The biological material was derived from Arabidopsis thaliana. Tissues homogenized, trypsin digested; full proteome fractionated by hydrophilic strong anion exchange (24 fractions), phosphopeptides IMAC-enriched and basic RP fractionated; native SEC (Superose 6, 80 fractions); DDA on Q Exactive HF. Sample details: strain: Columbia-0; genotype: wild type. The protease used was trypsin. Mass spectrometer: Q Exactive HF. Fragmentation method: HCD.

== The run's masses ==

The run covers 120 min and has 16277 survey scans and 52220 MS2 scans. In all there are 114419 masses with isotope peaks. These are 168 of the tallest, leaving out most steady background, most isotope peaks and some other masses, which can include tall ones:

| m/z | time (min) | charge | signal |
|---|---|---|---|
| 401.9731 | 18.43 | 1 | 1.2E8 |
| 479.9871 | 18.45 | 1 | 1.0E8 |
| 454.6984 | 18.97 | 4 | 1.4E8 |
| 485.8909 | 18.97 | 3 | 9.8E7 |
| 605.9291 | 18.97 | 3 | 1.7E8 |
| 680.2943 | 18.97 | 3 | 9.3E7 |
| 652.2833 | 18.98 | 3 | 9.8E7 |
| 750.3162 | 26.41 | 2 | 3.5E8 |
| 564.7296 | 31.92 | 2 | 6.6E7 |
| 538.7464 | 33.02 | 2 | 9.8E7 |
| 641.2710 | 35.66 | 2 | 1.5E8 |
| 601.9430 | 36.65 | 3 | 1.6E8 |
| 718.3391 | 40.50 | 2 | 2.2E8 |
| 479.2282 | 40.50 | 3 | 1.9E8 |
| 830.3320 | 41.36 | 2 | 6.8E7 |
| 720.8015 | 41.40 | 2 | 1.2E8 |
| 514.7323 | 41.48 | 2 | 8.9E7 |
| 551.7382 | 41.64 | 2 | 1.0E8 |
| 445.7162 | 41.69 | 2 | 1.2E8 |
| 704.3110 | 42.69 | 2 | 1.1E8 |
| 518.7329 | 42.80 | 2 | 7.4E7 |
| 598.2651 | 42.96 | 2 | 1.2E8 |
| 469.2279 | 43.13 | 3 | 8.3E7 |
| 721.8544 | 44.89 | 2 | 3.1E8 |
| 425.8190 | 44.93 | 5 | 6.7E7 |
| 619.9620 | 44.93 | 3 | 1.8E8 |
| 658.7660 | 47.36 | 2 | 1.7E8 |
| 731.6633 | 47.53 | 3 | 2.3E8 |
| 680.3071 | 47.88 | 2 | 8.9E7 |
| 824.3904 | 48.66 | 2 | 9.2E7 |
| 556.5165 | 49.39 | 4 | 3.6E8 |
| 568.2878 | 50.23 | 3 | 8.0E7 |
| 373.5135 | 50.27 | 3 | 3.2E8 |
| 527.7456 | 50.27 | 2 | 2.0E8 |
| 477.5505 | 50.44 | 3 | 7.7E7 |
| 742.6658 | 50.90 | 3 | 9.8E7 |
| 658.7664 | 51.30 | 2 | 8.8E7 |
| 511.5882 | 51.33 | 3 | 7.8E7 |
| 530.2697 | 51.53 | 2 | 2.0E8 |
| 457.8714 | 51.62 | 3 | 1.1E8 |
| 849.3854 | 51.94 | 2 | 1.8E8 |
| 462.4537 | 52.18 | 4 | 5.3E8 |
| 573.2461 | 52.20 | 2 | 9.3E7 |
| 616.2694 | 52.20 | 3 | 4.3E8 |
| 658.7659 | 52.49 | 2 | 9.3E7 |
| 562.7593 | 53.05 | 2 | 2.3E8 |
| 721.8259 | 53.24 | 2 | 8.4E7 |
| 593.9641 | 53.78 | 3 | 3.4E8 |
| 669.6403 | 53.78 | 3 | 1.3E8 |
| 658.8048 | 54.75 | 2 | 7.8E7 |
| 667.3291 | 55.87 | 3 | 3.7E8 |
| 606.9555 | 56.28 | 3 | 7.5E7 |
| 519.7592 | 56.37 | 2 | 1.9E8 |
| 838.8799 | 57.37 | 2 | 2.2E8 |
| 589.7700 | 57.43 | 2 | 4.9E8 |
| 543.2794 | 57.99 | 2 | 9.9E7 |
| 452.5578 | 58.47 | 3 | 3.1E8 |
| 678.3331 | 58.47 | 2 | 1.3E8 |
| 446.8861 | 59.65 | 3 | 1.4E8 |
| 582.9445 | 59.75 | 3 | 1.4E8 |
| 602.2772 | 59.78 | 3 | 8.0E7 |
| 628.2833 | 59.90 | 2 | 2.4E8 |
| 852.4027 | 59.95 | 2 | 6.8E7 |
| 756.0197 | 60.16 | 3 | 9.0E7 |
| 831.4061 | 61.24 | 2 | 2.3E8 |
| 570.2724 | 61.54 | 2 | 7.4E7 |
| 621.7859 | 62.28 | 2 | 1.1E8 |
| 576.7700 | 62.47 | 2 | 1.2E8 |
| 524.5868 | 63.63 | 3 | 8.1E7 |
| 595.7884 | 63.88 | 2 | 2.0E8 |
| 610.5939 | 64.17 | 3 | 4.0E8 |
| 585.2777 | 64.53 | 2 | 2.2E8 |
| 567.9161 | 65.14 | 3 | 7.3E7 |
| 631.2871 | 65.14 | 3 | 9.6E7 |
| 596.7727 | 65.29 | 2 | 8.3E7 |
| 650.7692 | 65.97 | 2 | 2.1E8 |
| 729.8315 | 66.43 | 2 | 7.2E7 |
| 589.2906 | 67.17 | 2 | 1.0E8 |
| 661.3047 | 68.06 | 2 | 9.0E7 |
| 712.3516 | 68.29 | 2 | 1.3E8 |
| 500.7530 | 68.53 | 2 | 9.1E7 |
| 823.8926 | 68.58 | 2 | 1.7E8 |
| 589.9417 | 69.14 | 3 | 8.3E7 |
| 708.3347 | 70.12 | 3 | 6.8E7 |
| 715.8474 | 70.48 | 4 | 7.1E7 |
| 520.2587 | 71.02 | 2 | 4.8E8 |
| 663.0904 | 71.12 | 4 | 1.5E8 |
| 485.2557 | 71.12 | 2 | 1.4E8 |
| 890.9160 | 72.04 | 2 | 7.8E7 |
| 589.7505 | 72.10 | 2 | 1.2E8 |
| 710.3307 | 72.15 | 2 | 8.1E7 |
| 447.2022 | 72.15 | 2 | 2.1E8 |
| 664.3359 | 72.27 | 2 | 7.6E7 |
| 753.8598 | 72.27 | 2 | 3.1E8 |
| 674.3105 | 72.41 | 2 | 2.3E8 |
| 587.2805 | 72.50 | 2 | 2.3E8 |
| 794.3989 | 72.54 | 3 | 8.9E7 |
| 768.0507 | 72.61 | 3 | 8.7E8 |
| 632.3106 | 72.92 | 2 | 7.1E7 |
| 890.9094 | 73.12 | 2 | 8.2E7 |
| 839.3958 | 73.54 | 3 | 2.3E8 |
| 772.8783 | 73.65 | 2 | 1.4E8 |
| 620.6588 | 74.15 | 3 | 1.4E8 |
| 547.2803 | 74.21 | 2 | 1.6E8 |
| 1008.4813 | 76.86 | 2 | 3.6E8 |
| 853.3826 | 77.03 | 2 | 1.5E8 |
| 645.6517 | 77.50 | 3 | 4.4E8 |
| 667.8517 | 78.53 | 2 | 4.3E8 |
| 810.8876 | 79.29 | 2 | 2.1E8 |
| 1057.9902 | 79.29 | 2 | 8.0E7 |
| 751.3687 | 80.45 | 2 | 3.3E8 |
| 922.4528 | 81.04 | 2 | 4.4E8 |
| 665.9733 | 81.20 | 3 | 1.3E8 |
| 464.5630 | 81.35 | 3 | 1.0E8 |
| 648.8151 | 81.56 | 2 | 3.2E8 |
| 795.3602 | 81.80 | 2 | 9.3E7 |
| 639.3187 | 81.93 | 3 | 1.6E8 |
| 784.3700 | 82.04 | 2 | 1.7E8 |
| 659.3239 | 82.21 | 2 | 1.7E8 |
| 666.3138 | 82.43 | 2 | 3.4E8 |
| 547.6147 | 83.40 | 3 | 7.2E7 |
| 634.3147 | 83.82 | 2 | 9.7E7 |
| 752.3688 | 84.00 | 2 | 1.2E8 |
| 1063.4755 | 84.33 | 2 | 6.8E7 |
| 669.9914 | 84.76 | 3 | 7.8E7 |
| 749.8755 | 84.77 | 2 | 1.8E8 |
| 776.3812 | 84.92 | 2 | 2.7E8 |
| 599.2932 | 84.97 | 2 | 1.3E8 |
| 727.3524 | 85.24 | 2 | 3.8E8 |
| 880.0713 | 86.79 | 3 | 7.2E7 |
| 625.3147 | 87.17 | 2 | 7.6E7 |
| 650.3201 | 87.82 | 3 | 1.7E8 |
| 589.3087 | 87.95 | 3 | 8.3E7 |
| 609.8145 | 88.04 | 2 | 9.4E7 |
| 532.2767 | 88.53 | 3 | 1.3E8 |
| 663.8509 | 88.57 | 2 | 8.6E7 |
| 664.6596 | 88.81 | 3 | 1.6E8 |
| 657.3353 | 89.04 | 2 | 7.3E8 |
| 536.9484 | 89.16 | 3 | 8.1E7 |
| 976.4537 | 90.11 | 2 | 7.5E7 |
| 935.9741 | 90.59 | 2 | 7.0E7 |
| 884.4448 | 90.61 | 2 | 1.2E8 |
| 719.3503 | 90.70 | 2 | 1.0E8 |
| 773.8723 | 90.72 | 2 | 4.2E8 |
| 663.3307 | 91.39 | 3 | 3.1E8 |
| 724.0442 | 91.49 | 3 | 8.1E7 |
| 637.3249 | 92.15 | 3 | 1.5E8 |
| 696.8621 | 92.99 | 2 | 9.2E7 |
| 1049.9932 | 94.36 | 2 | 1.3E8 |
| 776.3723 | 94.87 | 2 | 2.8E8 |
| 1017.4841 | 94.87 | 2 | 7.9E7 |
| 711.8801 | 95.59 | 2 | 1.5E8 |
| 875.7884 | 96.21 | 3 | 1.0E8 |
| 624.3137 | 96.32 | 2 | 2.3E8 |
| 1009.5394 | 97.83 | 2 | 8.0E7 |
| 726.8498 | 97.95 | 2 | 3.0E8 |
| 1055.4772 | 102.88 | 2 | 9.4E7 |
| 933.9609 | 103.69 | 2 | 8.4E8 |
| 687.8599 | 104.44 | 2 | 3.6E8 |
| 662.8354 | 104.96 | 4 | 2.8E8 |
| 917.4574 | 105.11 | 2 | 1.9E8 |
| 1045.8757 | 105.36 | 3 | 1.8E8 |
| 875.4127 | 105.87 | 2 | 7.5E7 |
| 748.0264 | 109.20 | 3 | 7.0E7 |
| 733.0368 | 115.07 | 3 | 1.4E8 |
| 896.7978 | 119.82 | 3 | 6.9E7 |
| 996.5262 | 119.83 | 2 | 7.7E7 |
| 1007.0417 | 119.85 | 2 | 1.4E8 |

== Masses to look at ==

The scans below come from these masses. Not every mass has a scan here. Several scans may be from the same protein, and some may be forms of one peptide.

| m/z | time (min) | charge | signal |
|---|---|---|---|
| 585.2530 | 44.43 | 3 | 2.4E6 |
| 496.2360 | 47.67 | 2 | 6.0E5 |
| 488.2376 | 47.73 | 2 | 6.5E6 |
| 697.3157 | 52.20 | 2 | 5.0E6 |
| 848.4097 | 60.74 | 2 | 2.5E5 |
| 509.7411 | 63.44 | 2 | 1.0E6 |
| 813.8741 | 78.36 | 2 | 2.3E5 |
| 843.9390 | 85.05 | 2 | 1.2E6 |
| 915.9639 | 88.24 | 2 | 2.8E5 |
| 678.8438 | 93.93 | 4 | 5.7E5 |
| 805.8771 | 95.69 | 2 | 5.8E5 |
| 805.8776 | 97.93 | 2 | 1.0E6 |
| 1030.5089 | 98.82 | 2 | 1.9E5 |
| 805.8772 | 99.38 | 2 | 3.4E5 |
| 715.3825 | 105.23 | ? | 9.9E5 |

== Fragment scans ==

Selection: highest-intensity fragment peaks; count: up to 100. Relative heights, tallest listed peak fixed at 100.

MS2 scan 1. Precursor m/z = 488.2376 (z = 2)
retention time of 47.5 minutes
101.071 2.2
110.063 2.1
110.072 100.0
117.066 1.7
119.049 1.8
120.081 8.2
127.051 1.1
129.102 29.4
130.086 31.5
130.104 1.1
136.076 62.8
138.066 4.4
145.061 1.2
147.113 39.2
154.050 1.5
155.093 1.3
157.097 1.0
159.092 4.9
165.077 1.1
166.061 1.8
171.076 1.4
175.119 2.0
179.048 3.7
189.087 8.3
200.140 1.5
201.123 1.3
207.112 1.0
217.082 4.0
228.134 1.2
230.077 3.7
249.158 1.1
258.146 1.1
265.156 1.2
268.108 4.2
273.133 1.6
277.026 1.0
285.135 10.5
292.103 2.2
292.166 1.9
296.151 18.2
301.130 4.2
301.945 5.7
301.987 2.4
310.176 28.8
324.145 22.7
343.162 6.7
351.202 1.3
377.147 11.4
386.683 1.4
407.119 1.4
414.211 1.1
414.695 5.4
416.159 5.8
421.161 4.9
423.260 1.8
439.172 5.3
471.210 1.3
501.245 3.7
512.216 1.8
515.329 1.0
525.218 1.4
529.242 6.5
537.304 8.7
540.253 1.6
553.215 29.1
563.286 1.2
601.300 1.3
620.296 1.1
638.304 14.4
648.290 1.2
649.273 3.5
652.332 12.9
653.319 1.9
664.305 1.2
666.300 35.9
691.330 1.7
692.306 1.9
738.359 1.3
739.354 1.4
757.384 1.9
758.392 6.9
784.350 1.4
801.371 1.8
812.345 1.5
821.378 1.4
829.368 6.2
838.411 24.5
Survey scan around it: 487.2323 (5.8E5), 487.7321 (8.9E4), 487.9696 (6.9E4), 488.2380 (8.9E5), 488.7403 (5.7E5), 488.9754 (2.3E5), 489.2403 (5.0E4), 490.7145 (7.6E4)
Ion assignments: imm(H) = 110.072, imm(Y) = 136.076, y1 = 147.113, b5 = 666.300, y1-NH3 = 130.086, y1-H2O = 129.102, b4 = 553.215, y2 = 310.176, y6 = 838.411, b2 = 324.145, a2 = 296.151, a5 = 638.304, y5 = 652.332, y4 = 537.304, int. DNL = 343.162, int. WDNL = 529.242, b6 = 829.368, int. WDN = 416.159, b3 = 439.172, imm(W) = 159.092, b3-H2O = 421.161, b4-H2O 2+ = 268.108, int. DN = 230.077, b5-NH3 = 649.273, y2-H2O = 292.166, y3 = 423.260, a6 = 801.371, int. NL-CO = 200.140, a4 = 525.218, y6-NH3 = 821.378, int. NL = 228.134, b5-H2O = 648.290, y1-H2O isotope = 130.104
Interpretation: HWDNLYK
Match confidence: confident
From: At1g70770 (F15H11.2, Q9S791)

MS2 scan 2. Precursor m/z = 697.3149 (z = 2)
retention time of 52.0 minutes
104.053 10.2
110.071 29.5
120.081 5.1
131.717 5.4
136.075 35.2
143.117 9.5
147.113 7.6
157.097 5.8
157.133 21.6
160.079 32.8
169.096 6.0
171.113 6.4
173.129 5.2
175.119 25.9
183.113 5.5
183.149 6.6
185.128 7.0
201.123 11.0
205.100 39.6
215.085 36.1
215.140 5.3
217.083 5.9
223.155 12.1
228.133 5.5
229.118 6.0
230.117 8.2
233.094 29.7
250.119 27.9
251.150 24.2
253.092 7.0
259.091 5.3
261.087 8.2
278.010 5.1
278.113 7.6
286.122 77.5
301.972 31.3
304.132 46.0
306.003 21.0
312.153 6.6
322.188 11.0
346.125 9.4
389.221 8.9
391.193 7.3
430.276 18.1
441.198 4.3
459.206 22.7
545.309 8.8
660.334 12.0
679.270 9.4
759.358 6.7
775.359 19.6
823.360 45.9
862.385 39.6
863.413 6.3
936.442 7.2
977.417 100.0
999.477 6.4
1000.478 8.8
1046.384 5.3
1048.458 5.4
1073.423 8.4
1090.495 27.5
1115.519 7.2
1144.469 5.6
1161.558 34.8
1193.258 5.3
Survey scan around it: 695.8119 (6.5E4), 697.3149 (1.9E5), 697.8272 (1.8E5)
Ion assignments: y9 = 977.417, b3-H2O = 286.122, b3 = 304.132, a2 = 205.100, y8 = 862.385, b2-H2O = 215.085, y11 = 1161.558, b2 = 233.094, y10 = 1090.495, y1 = 175.119, int. AI-CO = 157.133, y7 = 775.359, y4 = 430.276, y6 = 660.334, int. ID-CO = 201.123, imm(M) = 104.053, y5 = 545.309, int. AI = 185.128, int. ID = 229.118, int. GV = 157.097
Interpretation: MTAIDSDDDGVVR
Match confidence: confident
From: At1g70770 (F15H11.2, Q9S791)

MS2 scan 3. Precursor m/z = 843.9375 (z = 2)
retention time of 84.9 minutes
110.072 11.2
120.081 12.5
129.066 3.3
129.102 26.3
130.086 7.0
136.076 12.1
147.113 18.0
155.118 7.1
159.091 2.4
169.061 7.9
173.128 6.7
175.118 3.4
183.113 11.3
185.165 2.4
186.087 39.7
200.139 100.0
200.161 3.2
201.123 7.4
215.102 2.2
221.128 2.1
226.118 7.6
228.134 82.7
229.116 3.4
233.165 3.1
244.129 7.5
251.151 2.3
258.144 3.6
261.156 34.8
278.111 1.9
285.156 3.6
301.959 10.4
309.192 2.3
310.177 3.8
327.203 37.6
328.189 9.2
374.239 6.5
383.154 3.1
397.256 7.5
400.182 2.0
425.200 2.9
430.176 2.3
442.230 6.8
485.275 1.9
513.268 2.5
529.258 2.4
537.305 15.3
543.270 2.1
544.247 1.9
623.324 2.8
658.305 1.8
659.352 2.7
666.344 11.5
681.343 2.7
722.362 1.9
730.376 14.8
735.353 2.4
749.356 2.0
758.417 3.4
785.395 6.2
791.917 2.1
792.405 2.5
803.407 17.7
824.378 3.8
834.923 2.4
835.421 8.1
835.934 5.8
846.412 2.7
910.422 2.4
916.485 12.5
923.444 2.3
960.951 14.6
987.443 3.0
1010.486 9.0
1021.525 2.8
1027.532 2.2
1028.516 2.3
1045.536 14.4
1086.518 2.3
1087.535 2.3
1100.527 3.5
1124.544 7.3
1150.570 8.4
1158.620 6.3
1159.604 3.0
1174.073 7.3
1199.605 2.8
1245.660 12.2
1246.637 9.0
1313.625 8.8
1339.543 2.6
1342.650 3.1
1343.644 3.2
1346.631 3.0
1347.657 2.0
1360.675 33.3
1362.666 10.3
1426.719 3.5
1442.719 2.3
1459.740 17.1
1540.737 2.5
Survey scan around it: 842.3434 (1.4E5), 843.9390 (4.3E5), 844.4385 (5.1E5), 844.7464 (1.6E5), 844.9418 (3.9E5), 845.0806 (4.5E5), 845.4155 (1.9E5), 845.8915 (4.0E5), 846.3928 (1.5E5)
Ion assignments: a2 = 200.139, b2 = 228.134, b3 = 327.203, y2 = 261.156, y11 = 1360.675, y1-H2O = 129.102, y1 = 147.113, y6 = 803.407, y12 = 1459.740, y4 = 537.305, y12 2+ = 730.376, y8 = 1045.536, y7 = 916.485, y10 = 1245.660, imm(Y) = 136.076, y5 = 666.344, int. SL-H2O = 183.113, imm(H) = 110.072, int. LVD = 328.189, b11 = 1313.625, b10 = 1150.570, p-NH3 2+ = 835.421, y2-NH3 = 244.129, int. SL = 201.123, y1-NH3 = 130.086, b4 = 442.230, int. SL-CO = 173.128, y3 = 374.239, y9 = 1158.620, y6-H2O = 785.395, b3-NH3 = 310.177, b12 = 1426.719, y11-NH3 = 1343.644, y11-H2O = 1342.650, b4-NH3 = 425.200, y10 2+ = 623.324, b9 = 1021.525, p-H2O 2+ = 834.923, b5 = 529.258, y12-NH3 = 1442.719, int. LH = 251.151, y8-NH3 = 1028.516, b3-H2O = 309.192, int. VD = 215.102, y8-H2O = 1027.532
Interpretation: NLVDSLELHEYINK
Match confidence: confident
From: At1g70770 (F15H11.2, Q9S791)

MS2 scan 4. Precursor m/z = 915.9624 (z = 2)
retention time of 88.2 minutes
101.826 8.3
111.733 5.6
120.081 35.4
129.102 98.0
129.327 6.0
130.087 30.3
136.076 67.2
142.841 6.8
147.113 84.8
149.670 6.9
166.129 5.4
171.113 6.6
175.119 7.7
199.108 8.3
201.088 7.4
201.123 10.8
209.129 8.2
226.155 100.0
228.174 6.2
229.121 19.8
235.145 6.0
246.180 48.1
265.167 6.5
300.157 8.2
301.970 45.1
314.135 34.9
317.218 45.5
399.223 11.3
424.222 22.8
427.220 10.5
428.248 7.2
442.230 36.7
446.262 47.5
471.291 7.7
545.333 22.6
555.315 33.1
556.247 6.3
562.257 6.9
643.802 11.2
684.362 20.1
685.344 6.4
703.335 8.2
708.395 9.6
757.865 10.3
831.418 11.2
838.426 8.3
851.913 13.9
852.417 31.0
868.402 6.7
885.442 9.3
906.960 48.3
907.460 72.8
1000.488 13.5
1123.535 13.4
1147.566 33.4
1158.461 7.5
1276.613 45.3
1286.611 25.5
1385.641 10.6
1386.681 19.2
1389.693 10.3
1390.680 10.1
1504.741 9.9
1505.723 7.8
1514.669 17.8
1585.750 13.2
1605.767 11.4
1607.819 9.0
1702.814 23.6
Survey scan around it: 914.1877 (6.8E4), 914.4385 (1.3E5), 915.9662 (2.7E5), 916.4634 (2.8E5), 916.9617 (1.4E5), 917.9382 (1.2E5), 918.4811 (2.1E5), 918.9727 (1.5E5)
Ion assignments: b2 = 226.155, y1-H2O = 129.102, y1 = 147.113, p-NH3 2+ = 907.460, imm(Y) = 136.076, p-H2O 2+ = 906.960, y2 = 246.180, y4 = 446.262, y3 = 317.218, y10 = 1276.613, b4 = 442.230, imm(F) = 120.081, int. PTD = 314.135, y9 = 1147.566, b5 = 555.315, y1-NH3 = 130.087, b10 = 1286.611, y14 = 1702.814, b4-H2O = 424.222, y5 = 545.333, b6 = 684.362, int. DI = 229.121, y14 2+ = 851.913, y8 = 1000.488, b9 = 1123.535, b13 = 1585.750, y13 = 1605.767, int. VEAV = 399.223, b7 = 831.418, b10 2+ = 643.802, int. DI-CO = 201.123, int. PTDI = 427.220, b12 2+ = 757.865, y11 = 1389.693, y12 = 1504.741, y6 = 708.395, int. PT = 199.108, int. VEA = 300.157, b2-NH3 = 209.129, int. PTDIEF = 703.335, int. EA = 201.088, y4-H2O = 428.248, int. AV = 171.113
Interpretation: KPTDIEFYEYVEAVK
Match confidence: confident
From: Protein EXECUTER 1, chloroplastic (EX1, Q93YW0)

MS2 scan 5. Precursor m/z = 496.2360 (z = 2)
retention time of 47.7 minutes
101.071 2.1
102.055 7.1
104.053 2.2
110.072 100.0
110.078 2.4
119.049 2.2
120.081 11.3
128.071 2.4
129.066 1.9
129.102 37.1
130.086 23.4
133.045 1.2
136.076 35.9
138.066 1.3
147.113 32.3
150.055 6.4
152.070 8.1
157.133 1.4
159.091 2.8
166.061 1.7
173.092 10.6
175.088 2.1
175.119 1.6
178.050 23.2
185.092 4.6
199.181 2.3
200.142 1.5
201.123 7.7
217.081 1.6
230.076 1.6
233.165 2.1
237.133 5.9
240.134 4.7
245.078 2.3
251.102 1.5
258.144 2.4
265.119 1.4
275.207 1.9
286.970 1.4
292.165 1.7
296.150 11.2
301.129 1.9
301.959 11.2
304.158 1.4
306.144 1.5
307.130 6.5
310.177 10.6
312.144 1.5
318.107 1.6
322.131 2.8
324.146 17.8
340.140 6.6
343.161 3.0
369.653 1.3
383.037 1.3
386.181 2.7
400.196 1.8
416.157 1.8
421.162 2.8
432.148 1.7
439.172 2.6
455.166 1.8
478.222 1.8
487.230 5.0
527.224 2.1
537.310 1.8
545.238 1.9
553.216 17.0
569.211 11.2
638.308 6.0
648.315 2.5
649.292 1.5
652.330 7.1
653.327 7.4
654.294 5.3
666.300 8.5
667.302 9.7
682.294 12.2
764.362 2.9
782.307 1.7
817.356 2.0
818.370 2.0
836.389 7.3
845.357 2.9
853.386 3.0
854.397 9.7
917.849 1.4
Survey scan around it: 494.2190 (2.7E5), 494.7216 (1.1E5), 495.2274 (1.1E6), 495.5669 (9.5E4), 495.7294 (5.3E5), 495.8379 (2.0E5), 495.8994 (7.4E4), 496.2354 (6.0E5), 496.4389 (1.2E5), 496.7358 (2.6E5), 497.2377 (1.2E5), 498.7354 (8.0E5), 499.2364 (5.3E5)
Compared with scan 1, this peptide measures about 16.00 Da heavier. Shared peaks include scan 1's y1, y2, y4 and y5. Shifted by that mass: scan 1's b2 to 340.140, b3 to 455.166, b4 to 569.211, b5 to 682.294, b6 to 845.357.
Ion assignments: imm(H) = 110.072, y1-H2O = 129.102, imm(Y) = 136.076, y1 = 147.113, y1-NH3 = 130.086, b5 = 682.294, b4 = 569.211, y2 = 310.177, y6 = 854.397, y6-H2O = 836.389, y5 = 652.330, b2 = 340.140, a5 = 654.294, p-H2O 2+ = 487.230, int. DNL = 343.161, b6 = 845.357, imm(W) = 159.091, b2-H2O = 322.131, int. W[Oxidation]DNL = 545.238, y4 = 537.310, b3 = 455.166, int. W[Oxidation]DN = 432.148, y2-H2O = 292.165, int. DN = 230.076, int. W[Oxidation]D = 318.107, a2 = 312.144
Interpretation: HW[Oxidation]DNLYK
Match confidence: fairly confident
From: At1g70770 (F15H11.2, Q9S791)

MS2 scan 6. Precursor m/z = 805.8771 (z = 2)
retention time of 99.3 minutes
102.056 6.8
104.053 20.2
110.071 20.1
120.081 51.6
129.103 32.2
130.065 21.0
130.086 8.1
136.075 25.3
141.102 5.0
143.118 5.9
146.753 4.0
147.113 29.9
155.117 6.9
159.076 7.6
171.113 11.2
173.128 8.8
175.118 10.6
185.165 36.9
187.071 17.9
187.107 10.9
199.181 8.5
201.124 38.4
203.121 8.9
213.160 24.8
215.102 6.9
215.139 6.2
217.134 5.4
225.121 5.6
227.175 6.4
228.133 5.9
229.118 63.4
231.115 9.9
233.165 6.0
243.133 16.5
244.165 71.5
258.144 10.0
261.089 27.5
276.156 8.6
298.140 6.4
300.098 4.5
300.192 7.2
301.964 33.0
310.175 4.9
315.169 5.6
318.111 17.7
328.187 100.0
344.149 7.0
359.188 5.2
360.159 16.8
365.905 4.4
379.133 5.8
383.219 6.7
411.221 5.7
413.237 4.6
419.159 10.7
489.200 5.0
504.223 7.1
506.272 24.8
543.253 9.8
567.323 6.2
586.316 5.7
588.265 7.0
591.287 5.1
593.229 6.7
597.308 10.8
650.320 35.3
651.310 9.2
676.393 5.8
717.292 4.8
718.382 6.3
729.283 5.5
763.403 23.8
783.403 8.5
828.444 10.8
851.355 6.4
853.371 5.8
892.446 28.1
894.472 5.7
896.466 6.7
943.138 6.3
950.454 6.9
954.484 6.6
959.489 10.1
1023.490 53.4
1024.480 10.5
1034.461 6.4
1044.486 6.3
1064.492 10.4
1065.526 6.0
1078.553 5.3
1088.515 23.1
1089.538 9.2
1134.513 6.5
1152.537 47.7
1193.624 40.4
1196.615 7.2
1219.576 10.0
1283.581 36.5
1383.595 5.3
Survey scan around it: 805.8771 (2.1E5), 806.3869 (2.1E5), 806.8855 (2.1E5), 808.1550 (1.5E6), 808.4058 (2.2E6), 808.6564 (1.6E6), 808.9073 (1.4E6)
Ion assignments: b3 = 328.187, b2 = 229.118, y8 = 1023.490, y9 = 1152.537, a2 = 201.124, y10 = 1283.581, y5 = 650.320, y1-H2O = 129.103, y1 = 147.113, y7 = 892.446, y6 = 763.403, imm(M) = 104.053, int. VME = 360.159, y7-CH4SO = 828.444, y8-CH4SO = 959.489, y10-CH4SO = 1219.576, y2-H2O = 258.144, y2 = 276.156, y1-NH3 = 130.086, a3 = 300.192, b5 = 588.265, imm(E) = 102.056, y9-H2O = 1134.513, b3-H2O = 310.175
Interpretation: LDVMEMEINM[Oxidation]LEK
Match confidence: confident
From: Probable choline kinase 2 (At1g74320, Q8L518)

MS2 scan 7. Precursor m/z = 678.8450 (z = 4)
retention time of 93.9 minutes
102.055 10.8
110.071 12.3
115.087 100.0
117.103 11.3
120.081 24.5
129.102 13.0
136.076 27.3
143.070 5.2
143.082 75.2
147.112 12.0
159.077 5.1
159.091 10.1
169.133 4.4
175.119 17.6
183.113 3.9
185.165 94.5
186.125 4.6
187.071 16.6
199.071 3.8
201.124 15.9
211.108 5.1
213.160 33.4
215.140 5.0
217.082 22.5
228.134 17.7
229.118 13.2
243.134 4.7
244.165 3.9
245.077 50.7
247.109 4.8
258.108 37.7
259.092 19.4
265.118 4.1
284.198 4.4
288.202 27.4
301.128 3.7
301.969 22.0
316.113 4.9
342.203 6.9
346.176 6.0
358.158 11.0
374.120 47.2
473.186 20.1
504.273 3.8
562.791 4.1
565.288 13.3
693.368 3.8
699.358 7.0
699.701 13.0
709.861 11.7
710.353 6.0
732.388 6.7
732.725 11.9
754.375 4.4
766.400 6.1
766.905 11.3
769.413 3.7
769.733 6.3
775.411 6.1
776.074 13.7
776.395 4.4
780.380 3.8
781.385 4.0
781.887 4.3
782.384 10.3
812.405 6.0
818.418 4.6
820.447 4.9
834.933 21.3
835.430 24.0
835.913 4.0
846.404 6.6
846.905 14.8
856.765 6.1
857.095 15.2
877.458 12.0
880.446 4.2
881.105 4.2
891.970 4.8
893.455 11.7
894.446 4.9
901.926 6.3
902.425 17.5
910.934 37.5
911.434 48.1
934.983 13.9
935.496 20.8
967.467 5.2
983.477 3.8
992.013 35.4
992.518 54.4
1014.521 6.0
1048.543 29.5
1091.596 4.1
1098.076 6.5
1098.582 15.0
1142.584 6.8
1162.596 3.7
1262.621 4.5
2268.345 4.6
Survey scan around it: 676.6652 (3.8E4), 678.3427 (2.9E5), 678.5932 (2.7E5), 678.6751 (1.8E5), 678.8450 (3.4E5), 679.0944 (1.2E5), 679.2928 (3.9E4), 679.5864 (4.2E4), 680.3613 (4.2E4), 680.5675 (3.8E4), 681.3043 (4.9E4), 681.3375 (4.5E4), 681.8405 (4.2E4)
Ion assignments: a2 = 115.087, b2 = 143.082, y16 2+ isotope = 992.518, int. DEE = 374.120, b3 = 258.108, y16 2+ = 992.013, y17 2+ = 1048.543, y2 = 288.202, imm(Y) = 136.076, imm(F) = 120.081, y13 2+ isotope = 835.430, y13 2+ = 834.933, int. DEEV = 473.186, y1 = 175.119, y21 3+ isotope = 857.095, y18 2+ isotope = 1098.582, y15 2+ = 934.983, imm(H) = 110.071, y18 3+ isotope = 732.725, y11 2+ = 709.861, y12 2+ isotope = 766.905, int. EEV = 358.158, imm(E) = 102.055, y17 3+ = 699.358, int. EVL = 342.203, y18 3+ = 732.388, y18 2+ = 1098.076, y21 3+ = 856.765, y19 3+ = 775.411, y12 2+ = 766.400, int. ADE = 316.113, y20 3+ = 818.418, y10 = 1262.621, y6 = 754.375, y22 3+ = 880.446, y16-NH3 2+ = 983.477, y4 = 504.273, y19 2+ = 1162.596
Interpretation: AADEEVLNSLHIRPYTFSYSELR via the M+2 peak
Match confidence: confident
From: non-specific serine/threonine protein kinase (AT9943_LOCUS4051, A0A7G2DYA2)

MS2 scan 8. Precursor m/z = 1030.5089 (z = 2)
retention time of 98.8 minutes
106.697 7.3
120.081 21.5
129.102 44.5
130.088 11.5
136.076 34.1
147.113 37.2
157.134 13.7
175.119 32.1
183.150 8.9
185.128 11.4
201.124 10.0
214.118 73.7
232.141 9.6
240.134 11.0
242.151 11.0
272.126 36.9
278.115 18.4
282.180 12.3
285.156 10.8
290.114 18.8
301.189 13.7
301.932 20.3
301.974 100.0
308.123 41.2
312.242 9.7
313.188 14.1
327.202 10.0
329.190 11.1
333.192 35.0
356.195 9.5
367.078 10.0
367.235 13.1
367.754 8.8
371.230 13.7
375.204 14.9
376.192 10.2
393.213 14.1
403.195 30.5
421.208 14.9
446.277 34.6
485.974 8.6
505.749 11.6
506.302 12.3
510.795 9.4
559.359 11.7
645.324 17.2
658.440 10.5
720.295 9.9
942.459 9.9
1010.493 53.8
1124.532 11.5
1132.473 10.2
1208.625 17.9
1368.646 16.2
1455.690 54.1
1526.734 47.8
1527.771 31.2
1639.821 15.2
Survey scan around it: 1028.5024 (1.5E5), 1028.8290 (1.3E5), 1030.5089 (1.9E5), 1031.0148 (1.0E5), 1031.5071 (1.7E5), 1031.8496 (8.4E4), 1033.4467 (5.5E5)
Ion assignments: y12 = 1455.690, y13 = 1526.734, y1-H2O = 129.102, b3 = 308.123, y1 = 147.113, y2 = 333.192, y3 = 446.277, imm(Y) = 136.076, b4-H2O = 403.195, b3-H2O = 290.114, y10 = 1208.625, y11 = 1368.646, y14 = 1639.821, b4 = 421.208, a4 = 393.213, int. GSIL = 371.230, y4 = 559.359, y1-NH3 = 130.088, int. GQV = 285.156, y5 = 658.440
Interpretation: YGSILASC[Carbamidomethyl]SYDGQVILWK
Match confidence: confident
From: Protein transport protein SEC13 homolog B (SEC13B, O64740)

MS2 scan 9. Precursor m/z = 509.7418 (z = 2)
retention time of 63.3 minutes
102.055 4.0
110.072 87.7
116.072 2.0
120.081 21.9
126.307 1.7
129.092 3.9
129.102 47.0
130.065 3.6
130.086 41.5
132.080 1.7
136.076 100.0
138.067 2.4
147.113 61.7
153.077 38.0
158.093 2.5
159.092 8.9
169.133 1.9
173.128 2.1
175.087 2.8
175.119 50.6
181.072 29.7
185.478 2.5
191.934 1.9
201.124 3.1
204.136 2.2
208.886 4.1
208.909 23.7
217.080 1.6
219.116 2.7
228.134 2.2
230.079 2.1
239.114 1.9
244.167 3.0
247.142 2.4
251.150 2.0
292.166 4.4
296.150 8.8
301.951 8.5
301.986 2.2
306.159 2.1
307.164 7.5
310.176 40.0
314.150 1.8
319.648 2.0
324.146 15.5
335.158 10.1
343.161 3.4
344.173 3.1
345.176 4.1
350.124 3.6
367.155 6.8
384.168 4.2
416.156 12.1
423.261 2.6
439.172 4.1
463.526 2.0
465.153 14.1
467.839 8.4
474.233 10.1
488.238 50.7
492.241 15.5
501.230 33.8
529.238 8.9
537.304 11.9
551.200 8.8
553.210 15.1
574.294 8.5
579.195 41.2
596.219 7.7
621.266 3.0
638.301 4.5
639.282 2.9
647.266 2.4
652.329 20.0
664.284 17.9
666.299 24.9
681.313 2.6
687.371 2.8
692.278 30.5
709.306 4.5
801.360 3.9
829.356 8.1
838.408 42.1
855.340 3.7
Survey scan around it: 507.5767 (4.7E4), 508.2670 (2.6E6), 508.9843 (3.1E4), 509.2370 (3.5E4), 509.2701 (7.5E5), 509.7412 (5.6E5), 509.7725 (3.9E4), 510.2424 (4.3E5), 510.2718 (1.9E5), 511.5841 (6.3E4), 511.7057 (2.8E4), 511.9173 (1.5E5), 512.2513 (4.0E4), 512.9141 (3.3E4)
Against scan 1, the neutral mass is about 43.01 Da heavier. The peaks in common include scan 1's y1, y2, y3, y4, y5 and y6. Moved by the same mass: scan 1's b2 to 367.155, b4 to 596.219, b5 to 709.306.
Ion assignments: imm(Y) = 136.076, imm(H) = 110.072, y1 = 147.113, y1-H2O = 129.102, y6 = 838.408, y1-NH3 = 130.086, b4-NH3 = 579.195, y2 = 310.176, a1 = 153.077, p-NH3 2+ = 501.230, b5-NH3 = 692.278, b1 = 181.072, y5 = 652.329, int. WDN = 416.156, y4 = 537.304, imm(W) = 159.092, int. WDNL = 529.238, b4 = 596.219, b2 = 367.155, b5 = 709.306, y2-H2O = 292.166, b6-NH3 = 855.340, int. DNL = 343.161, y3 = 423.261, a5 = 681.313, int. NL = 228.134, int. DN = 230.079
Interpretation: [Carbamyl]-HWDNLYK
Match confidence: fairly confident
From: At1g70770 (F15H11.2, Q9S791)

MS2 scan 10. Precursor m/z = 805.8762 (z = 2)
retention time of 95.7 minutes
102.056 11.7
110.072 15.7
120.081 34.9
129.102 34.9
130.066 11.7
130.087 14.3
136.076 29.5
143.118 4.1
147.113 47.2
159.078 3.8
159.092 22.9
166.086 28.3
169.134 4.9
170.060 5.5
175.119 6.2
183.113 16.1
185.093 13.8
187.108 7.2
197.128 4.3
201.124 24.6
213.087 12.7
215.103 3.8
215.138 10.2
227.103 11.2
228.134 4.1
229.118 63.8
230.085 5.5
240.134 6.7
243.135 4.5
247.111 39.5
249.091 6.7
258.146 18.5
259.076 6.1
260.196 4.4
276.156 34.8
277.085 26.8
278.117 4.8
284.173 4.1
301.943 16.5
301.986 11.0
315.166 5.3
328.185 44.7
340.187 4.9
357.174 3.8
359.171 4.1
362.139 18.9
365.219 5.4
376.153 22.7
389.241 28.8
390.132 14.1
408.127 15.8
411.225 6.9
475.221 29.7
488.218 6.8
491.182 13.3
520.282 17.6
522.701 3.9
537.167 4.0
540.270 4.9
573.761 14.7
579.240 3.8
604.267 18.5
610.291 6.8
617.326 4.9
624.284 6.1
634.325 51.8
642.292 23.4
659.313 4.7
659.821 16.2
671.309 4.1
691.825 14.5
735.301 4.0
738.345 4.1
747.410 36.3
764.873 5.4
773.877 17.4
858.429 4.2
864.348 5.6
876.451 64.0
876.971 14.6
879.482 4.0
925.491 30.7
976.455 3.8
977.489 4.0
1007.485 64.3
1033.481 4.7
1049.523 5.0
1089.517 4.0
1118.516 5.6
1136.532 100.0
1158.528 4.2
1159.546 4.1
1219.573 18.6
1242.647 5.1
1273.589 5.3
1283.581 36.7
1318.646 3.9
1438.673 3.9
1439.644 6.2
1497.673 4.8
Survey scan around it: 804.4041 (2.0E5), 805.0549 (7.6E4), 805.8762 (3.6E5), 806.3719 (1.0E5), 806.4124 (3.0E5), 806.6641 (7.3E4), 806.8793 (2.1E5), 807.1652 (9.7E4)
Same precursor as scan 6, but 4 min earlier. A modification may sit on another residue here, which would move the fragments between the two sites. Recurring here: that scan's b2, b3, y1, y2 and y10.
Ion assignments: y9 = 1136.532, y8 = 1007.485, y7 = 876.451, b2 = 229.118, y5 = 634.325, y1 = 147.113, b3 = 328.185, int. VM[Oxidation] = 247.111, y10 = 1283.581, y6 = 747.410, y1-H2O = 129.102, y2 = 276.156, b4 = 475.221, y3 = 389.241, int. M[Oxidation]E = 277.085, a2 = 201.124, y10 2+ = 642.292, int. VM[Oxidation]E = 376.153, int. DVM[Oxidation] = 362.139, y10-CH4SO = 1219.573, y2-H2O = 258.146, b5 = 604.267, y4 = 520.282, p-CH4SO 2+ = 773.877, y11-CH4SO 2+ = 659.821, int. M[Oxidation]EM = 408.127, y11 2+ = 691.825, y1-NH3 = 130.087, int. EME = 390.132, int. DVM[Oxidation]E = 491.182, imm(E) = 102.056, int. EI-CO = 215.138, int. DV-CO = 187.108, b4-CH4SO = 411.225, int. MEIN = 488.218, y10-CH4SO 2+ = 610.291, int. M[Oxidation]E-CO = 249.091, int. M[Oxidation]E-H2O = 259.076, y9-H2O = 1118.516, b7 = 864.348, b5-CH4SO = 540.270, y12 = 1497.673, int. EI = 243.135, y7-H2O = 858.429, b6-CH4SO = 671.309, int. IN = 228.134, int. M[Oxidation]EME = 537.167, b6 = 735.301, y11-CH4SO = 1318.646, int. DV = 215.103
Interpretation: LDVM[Oxidation]EMEINMLEK
Match confidence: confident
From: Probable choline kinase 2 (At1g74320, Q8L518)

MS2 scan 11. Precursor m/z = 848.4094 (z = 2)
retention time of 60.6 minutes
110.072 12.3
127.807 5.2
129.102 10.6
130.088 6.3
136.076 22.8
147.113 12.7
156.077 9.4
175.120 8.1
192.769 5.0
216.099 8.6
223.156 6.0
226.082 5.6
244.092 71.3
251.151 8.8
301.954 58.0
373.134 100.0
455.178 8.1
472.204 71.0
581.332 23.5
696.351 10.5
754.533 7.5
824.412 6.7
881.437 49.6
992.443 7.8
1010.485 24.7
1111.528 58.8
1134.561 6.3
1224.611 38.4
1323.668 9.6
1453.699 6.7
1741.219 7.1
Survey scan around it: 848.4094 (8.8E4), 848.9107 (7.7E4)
Ion assignments: b3 = 373.134, b2 = 244.092, b4 = 472.204, y11 = 1111.528, y9 = 881.437, y12 = 1224.611, y10 = 1010.485, y5 = 581.332, imm(Y) = 136.076, y1 = 147.113, y1-H2O = 129.102, y6 = 696.351, y13 = 1323.668, a2 = 216.099, b4-NH3 = 455.178, y8 = 824.412, y1-NH3 = 130.088, b2-H2O = 226.082
Interpretation: NEEVITEGGAN[Deamidated]ASLYK
Match confidence: confident
From: At1g70770 (F15H11.2, Q9S791)

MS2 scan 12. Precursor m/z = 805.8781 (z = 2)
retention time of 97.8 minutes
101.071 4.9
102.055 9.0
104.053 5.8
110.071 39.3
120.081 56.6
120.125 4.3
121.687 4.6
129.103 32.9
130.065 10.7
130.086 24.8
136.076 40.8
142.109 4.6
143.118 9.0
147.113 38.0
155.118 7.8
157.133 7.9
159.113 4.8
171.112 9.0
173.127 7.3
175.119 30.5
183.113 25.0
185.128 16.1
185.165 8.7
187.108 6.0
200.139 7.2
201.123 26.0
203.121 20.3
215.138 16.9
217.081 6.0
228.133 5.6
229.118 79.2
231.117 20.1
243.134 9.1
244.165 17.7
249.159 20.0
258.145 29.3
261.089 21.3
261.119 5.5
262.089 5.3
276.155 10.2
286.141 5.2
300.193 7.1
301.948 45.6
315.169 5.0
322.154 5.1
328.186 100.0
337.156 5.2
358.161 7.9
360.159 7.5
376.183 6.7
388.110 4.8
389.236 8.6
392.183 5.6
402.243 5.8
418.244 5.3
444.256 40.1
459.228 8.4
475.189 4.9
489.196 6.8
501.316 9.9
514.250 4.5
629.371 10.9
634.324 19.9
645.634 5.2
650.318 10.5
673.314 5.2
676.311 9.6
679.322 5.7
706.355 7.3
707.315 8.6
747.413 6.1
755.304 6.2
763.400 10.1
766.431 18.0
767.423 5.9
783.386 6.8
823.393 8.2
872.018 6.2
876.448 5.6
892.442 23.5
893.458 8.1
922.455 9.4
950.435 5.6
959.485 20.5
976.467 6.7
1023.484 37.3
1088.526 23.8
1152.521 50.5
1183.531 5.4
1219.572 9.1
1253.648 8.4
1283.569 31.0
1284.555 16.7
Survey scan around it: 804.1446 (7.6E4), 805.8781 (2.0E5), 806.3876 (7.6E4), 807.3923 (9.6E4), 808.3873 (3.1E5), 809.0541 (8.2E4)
The same precursor as scan 6. Shared peaks include scan 6's y1, y2, y5, y6, y7, y8, y9 and y10.
Ion assignments: b3 = 328.186, b2 = 229.118, y9 = 1152.521, y1 = 147.113, y8 = 1023.484, y1-H2O = 129.103, y10 = 1283.569, y2-H2O = 258.145, a2 = 201.123, y1-NH3 = 130.086, y9-CH4SO = 1088.526, y7 = 892.442, y8-CH4SO = 959.485, y5 = 650.318, y2 = 276.155, y6 = 763.400, y10-CH4SO = 1219.572, imm(E) = 102.055, y3 = 389.236, b4 = 459.228, int. VME = 360.159, a3 = 300.193, imm(M) = 104.053
Interpretation: LDVMEMEINM[Oxidation]LEK
Match confidence: fairly confident
Competing matches: LDVMEM[Oxidation]EINMLEK - doubtful
Positional isomers that this scan does not fully resolve.
From: Probable choline kinase 2 (At1g74320, Q8L518)

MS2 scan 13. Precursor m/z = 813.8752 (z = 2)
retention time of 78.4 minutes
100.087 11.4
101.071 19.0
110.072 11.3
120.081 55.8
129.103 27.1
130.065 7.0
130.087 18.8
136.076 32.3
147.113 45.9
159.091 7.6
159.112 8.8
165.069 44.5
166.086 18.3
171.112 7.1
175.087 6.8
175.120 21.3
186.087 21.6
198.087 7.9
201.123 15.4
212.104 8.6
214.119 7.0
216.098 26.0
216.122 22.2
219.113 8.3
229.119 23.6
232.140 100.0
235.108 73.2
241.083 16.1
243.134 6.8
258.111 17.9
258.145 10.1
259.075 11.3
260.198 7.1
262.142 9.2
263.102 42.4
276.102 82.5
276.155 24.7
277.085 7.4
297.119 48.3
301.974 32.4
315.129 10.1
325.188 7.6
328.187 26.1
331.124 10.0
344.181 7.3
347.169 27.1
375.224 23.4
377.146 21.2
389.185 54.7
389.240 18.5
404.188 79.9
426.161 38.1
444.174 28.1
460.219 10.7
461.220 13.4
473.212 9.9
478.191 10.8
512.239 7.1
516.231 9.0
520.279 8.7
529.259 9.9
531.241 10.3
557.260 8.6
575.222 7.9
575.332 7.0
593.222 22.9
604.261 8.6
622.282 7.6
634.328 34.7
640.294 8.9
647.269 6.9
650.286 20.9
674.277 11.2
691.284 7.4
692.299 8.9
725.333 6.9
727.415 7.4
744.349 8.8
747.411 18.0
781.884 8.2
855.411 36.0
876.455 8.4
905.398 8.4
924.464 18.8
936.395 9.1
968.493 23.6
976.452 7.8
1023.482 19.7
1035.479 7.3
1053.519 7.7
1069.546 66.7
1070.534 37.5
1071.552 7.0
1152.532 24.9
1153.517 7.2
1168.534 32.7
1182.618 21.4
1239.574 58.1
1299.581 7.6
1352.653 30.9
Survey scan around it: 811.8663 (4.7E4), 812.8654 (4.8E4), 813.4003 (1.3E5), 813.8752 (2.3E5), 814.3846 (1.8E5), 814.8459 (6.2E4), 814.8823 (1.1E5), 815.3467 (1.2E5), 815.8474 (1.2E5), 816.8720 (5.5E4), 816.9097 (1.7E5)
Against scan 12, this peptide measures about 15.99 Da heavier. Shared peaks include that scan's b2, b3, y1, y2, y3, y8 and y9. Moved by the same mass: that scan's y10 to 1299.581.
Ion assignments: y1 = 147.113, y5 = 634.328, y1-H2O = 129.103, b3 = 328.187, y9 = 1152.532, y2 = 276.155, b2 = 229.119, y10 2+ = 650.286, y8 = 1023.482, y1-NH3 = 130.087, y3 = 389.240, y6 = 747.411, a2 = 201.123, y2-H2O = 258.145, y4 = 520.279, b5 = 604.261, y7 = 876.455, y10 = 1299.581, y8 2+ = 512.239
Interpretation: LDVM[Oxidation]EM[Oxidation]EINMLEK
Match confidence: confident
From: Probable choline kinase 2 (At1g74320, Q8L518)
Another precursor seems to contribute: M[Oxidation]QLADESFDTVLDK (2+, m/z 814.39): y2 = 262.142, b2 = 276.102, y3 = 375.224, b3 = 389.185, b4 = 460.219, y8 = 924.464, y9 = 1053.519, y10 = 1168.534, y11 = 1239.574, y12 = 1352.653

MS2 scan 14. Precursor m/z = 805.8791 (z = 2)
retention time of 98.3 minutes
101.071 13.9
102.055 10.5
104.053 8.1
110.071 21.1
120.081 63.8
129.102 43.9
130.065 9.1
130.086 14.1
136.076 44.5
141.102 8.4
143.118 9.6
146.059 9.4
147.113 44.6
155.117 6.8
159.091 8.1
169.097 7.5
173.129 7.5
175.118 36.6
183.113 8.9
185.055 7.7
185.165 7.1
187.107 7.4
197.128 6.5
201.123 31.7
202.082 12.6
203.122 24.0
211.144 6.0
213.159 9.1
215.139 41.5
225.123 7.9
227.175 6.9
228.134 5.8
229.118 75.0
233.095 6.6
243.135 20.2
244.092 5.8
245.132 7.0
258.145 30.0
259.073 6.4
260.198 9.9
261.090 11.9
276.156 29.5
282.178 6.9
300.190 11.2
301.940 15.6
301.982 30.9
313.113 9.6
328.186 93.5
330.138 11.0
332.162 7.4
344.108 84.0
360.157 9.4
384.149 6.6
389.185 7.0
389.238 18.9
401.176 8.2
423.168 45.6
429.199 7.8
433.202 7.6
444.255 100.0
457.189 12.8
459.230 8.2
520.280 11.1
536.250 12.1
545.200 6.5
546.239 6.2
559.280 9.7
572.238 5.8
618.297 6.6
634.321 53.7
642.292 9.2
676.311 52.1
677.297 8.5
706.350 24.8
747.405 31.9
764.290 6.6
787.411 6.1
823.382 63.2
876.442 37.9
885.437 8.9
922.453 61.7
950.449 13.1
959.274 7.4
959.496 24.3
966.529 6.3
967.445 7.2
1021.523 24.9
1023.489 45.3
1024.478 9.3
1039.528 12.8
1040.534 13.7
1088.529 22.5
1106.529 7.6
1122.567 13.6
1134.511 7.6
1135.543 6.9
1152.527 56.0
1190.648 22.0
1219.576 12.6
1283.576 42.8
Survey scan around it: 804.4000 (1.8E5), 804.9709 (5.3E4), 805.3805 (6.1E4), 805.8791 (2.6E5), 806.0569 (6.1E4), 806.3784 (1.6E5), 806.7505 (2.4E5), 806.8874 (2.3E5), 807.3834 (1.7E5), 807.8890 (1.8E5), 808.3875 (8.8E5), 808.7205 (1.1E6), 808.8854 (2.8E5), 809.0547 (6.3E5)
The same precursor as scan 12. A modification may sit on another residue here, which would move the fragments between the two sites. Shared peaks include scan 12's b3, b4, y1, y2, y3, y8, y9 and y10.
Ion assignments: b3 = 328.186, b2 = 229.118, y9 = 1152.527, y5 = 634.321, y8 = 1023.489, y1 = 147.113, y1-H2O = 129.102, y10 = 1283.576, y7 = 876.442, y6 = 747.405, a2 = 201.123, y2-H2O = 258.145, y2 = 276.156, y9-CH4SO = 1088.529, y3 = 389.238, y1-NH3 = 130.086, y10-CH4SO = 1219.576, a3 = 300.190, y4 = 520.280, imm(E) = 102.055, int. VME = 360.157, y10 2+ = 642.292, b4 = 459.230, imm(M) = 104.053, y9-H2O = 1134.511
Interpretation: LDVMEM[Oxidation]EINMLEK
Match confidence: confident
From: Probable choline kinase 2 (At1g74320, Q8L518)

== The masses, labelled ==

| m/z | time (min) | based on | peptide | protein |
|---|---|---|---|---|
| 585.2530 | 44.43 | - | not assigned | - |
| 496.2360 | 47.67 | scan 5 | HW[Oxidation]DNLYK | F15H11.2 |
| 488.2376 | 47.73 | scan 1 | HWDNLYK | F15H11.2 |
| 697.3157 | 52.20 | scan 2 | MTAIDSDDDGVVR | F15H11.2 |
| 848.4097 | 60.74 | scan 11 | NEEVITEGGAN[Deamidated]ASLYK | F15H11.2 |
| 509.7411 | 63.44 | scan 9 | [Carbamyl]-HWDNLYK | F15H11.2 |
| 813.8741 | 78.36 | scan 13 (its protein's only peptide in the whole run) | LDVM[Oxidation]EM[Oxidation]EINMLEK | At1g74320 (rests on one peptide) |
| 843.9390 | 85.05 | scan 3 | NLVDSLELHEYINK | F15H11.2 |
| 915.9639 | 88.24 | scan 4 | KPTDIEFYEYVEAVK | EX1 |
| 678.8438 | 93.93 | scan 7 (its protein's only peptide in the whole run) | AADEEVLNSLHIRPYTFSYSELR via the M+2 peak | non-specific serine/threonine protein kinase (A0A7G2DYA2) (rests on one peptide) |
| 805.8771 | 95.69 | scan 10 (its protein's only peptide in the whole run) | LDVM[Oxidation]EMEINMLEK | At1g74320 (rests on one peptide) |
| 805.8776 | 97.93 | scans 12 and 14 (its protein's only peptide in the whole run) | LDVMEM[Oxidation]EINMLEK | At1g74320 (rests on one peptide) |
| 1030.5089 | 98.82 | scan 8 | YGSILASC[Carbamidomethyl]SYDGQVILWK | SEC13B |
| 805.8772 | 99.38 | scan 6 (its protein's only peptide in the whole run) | LDVMEMEINM[Oxidation]LEK | At1g74320 (rests on one peptide) |
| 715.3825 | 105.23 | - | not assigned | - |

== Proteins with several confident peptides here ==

- Scans 1, 2, 3, 5, 9 and 11: 4 peptides of At1g70770 (F15H11.2, Q9S791). These scans cover residues 82-94, 467-473, 518-533 and 586-599 of its 610 residues.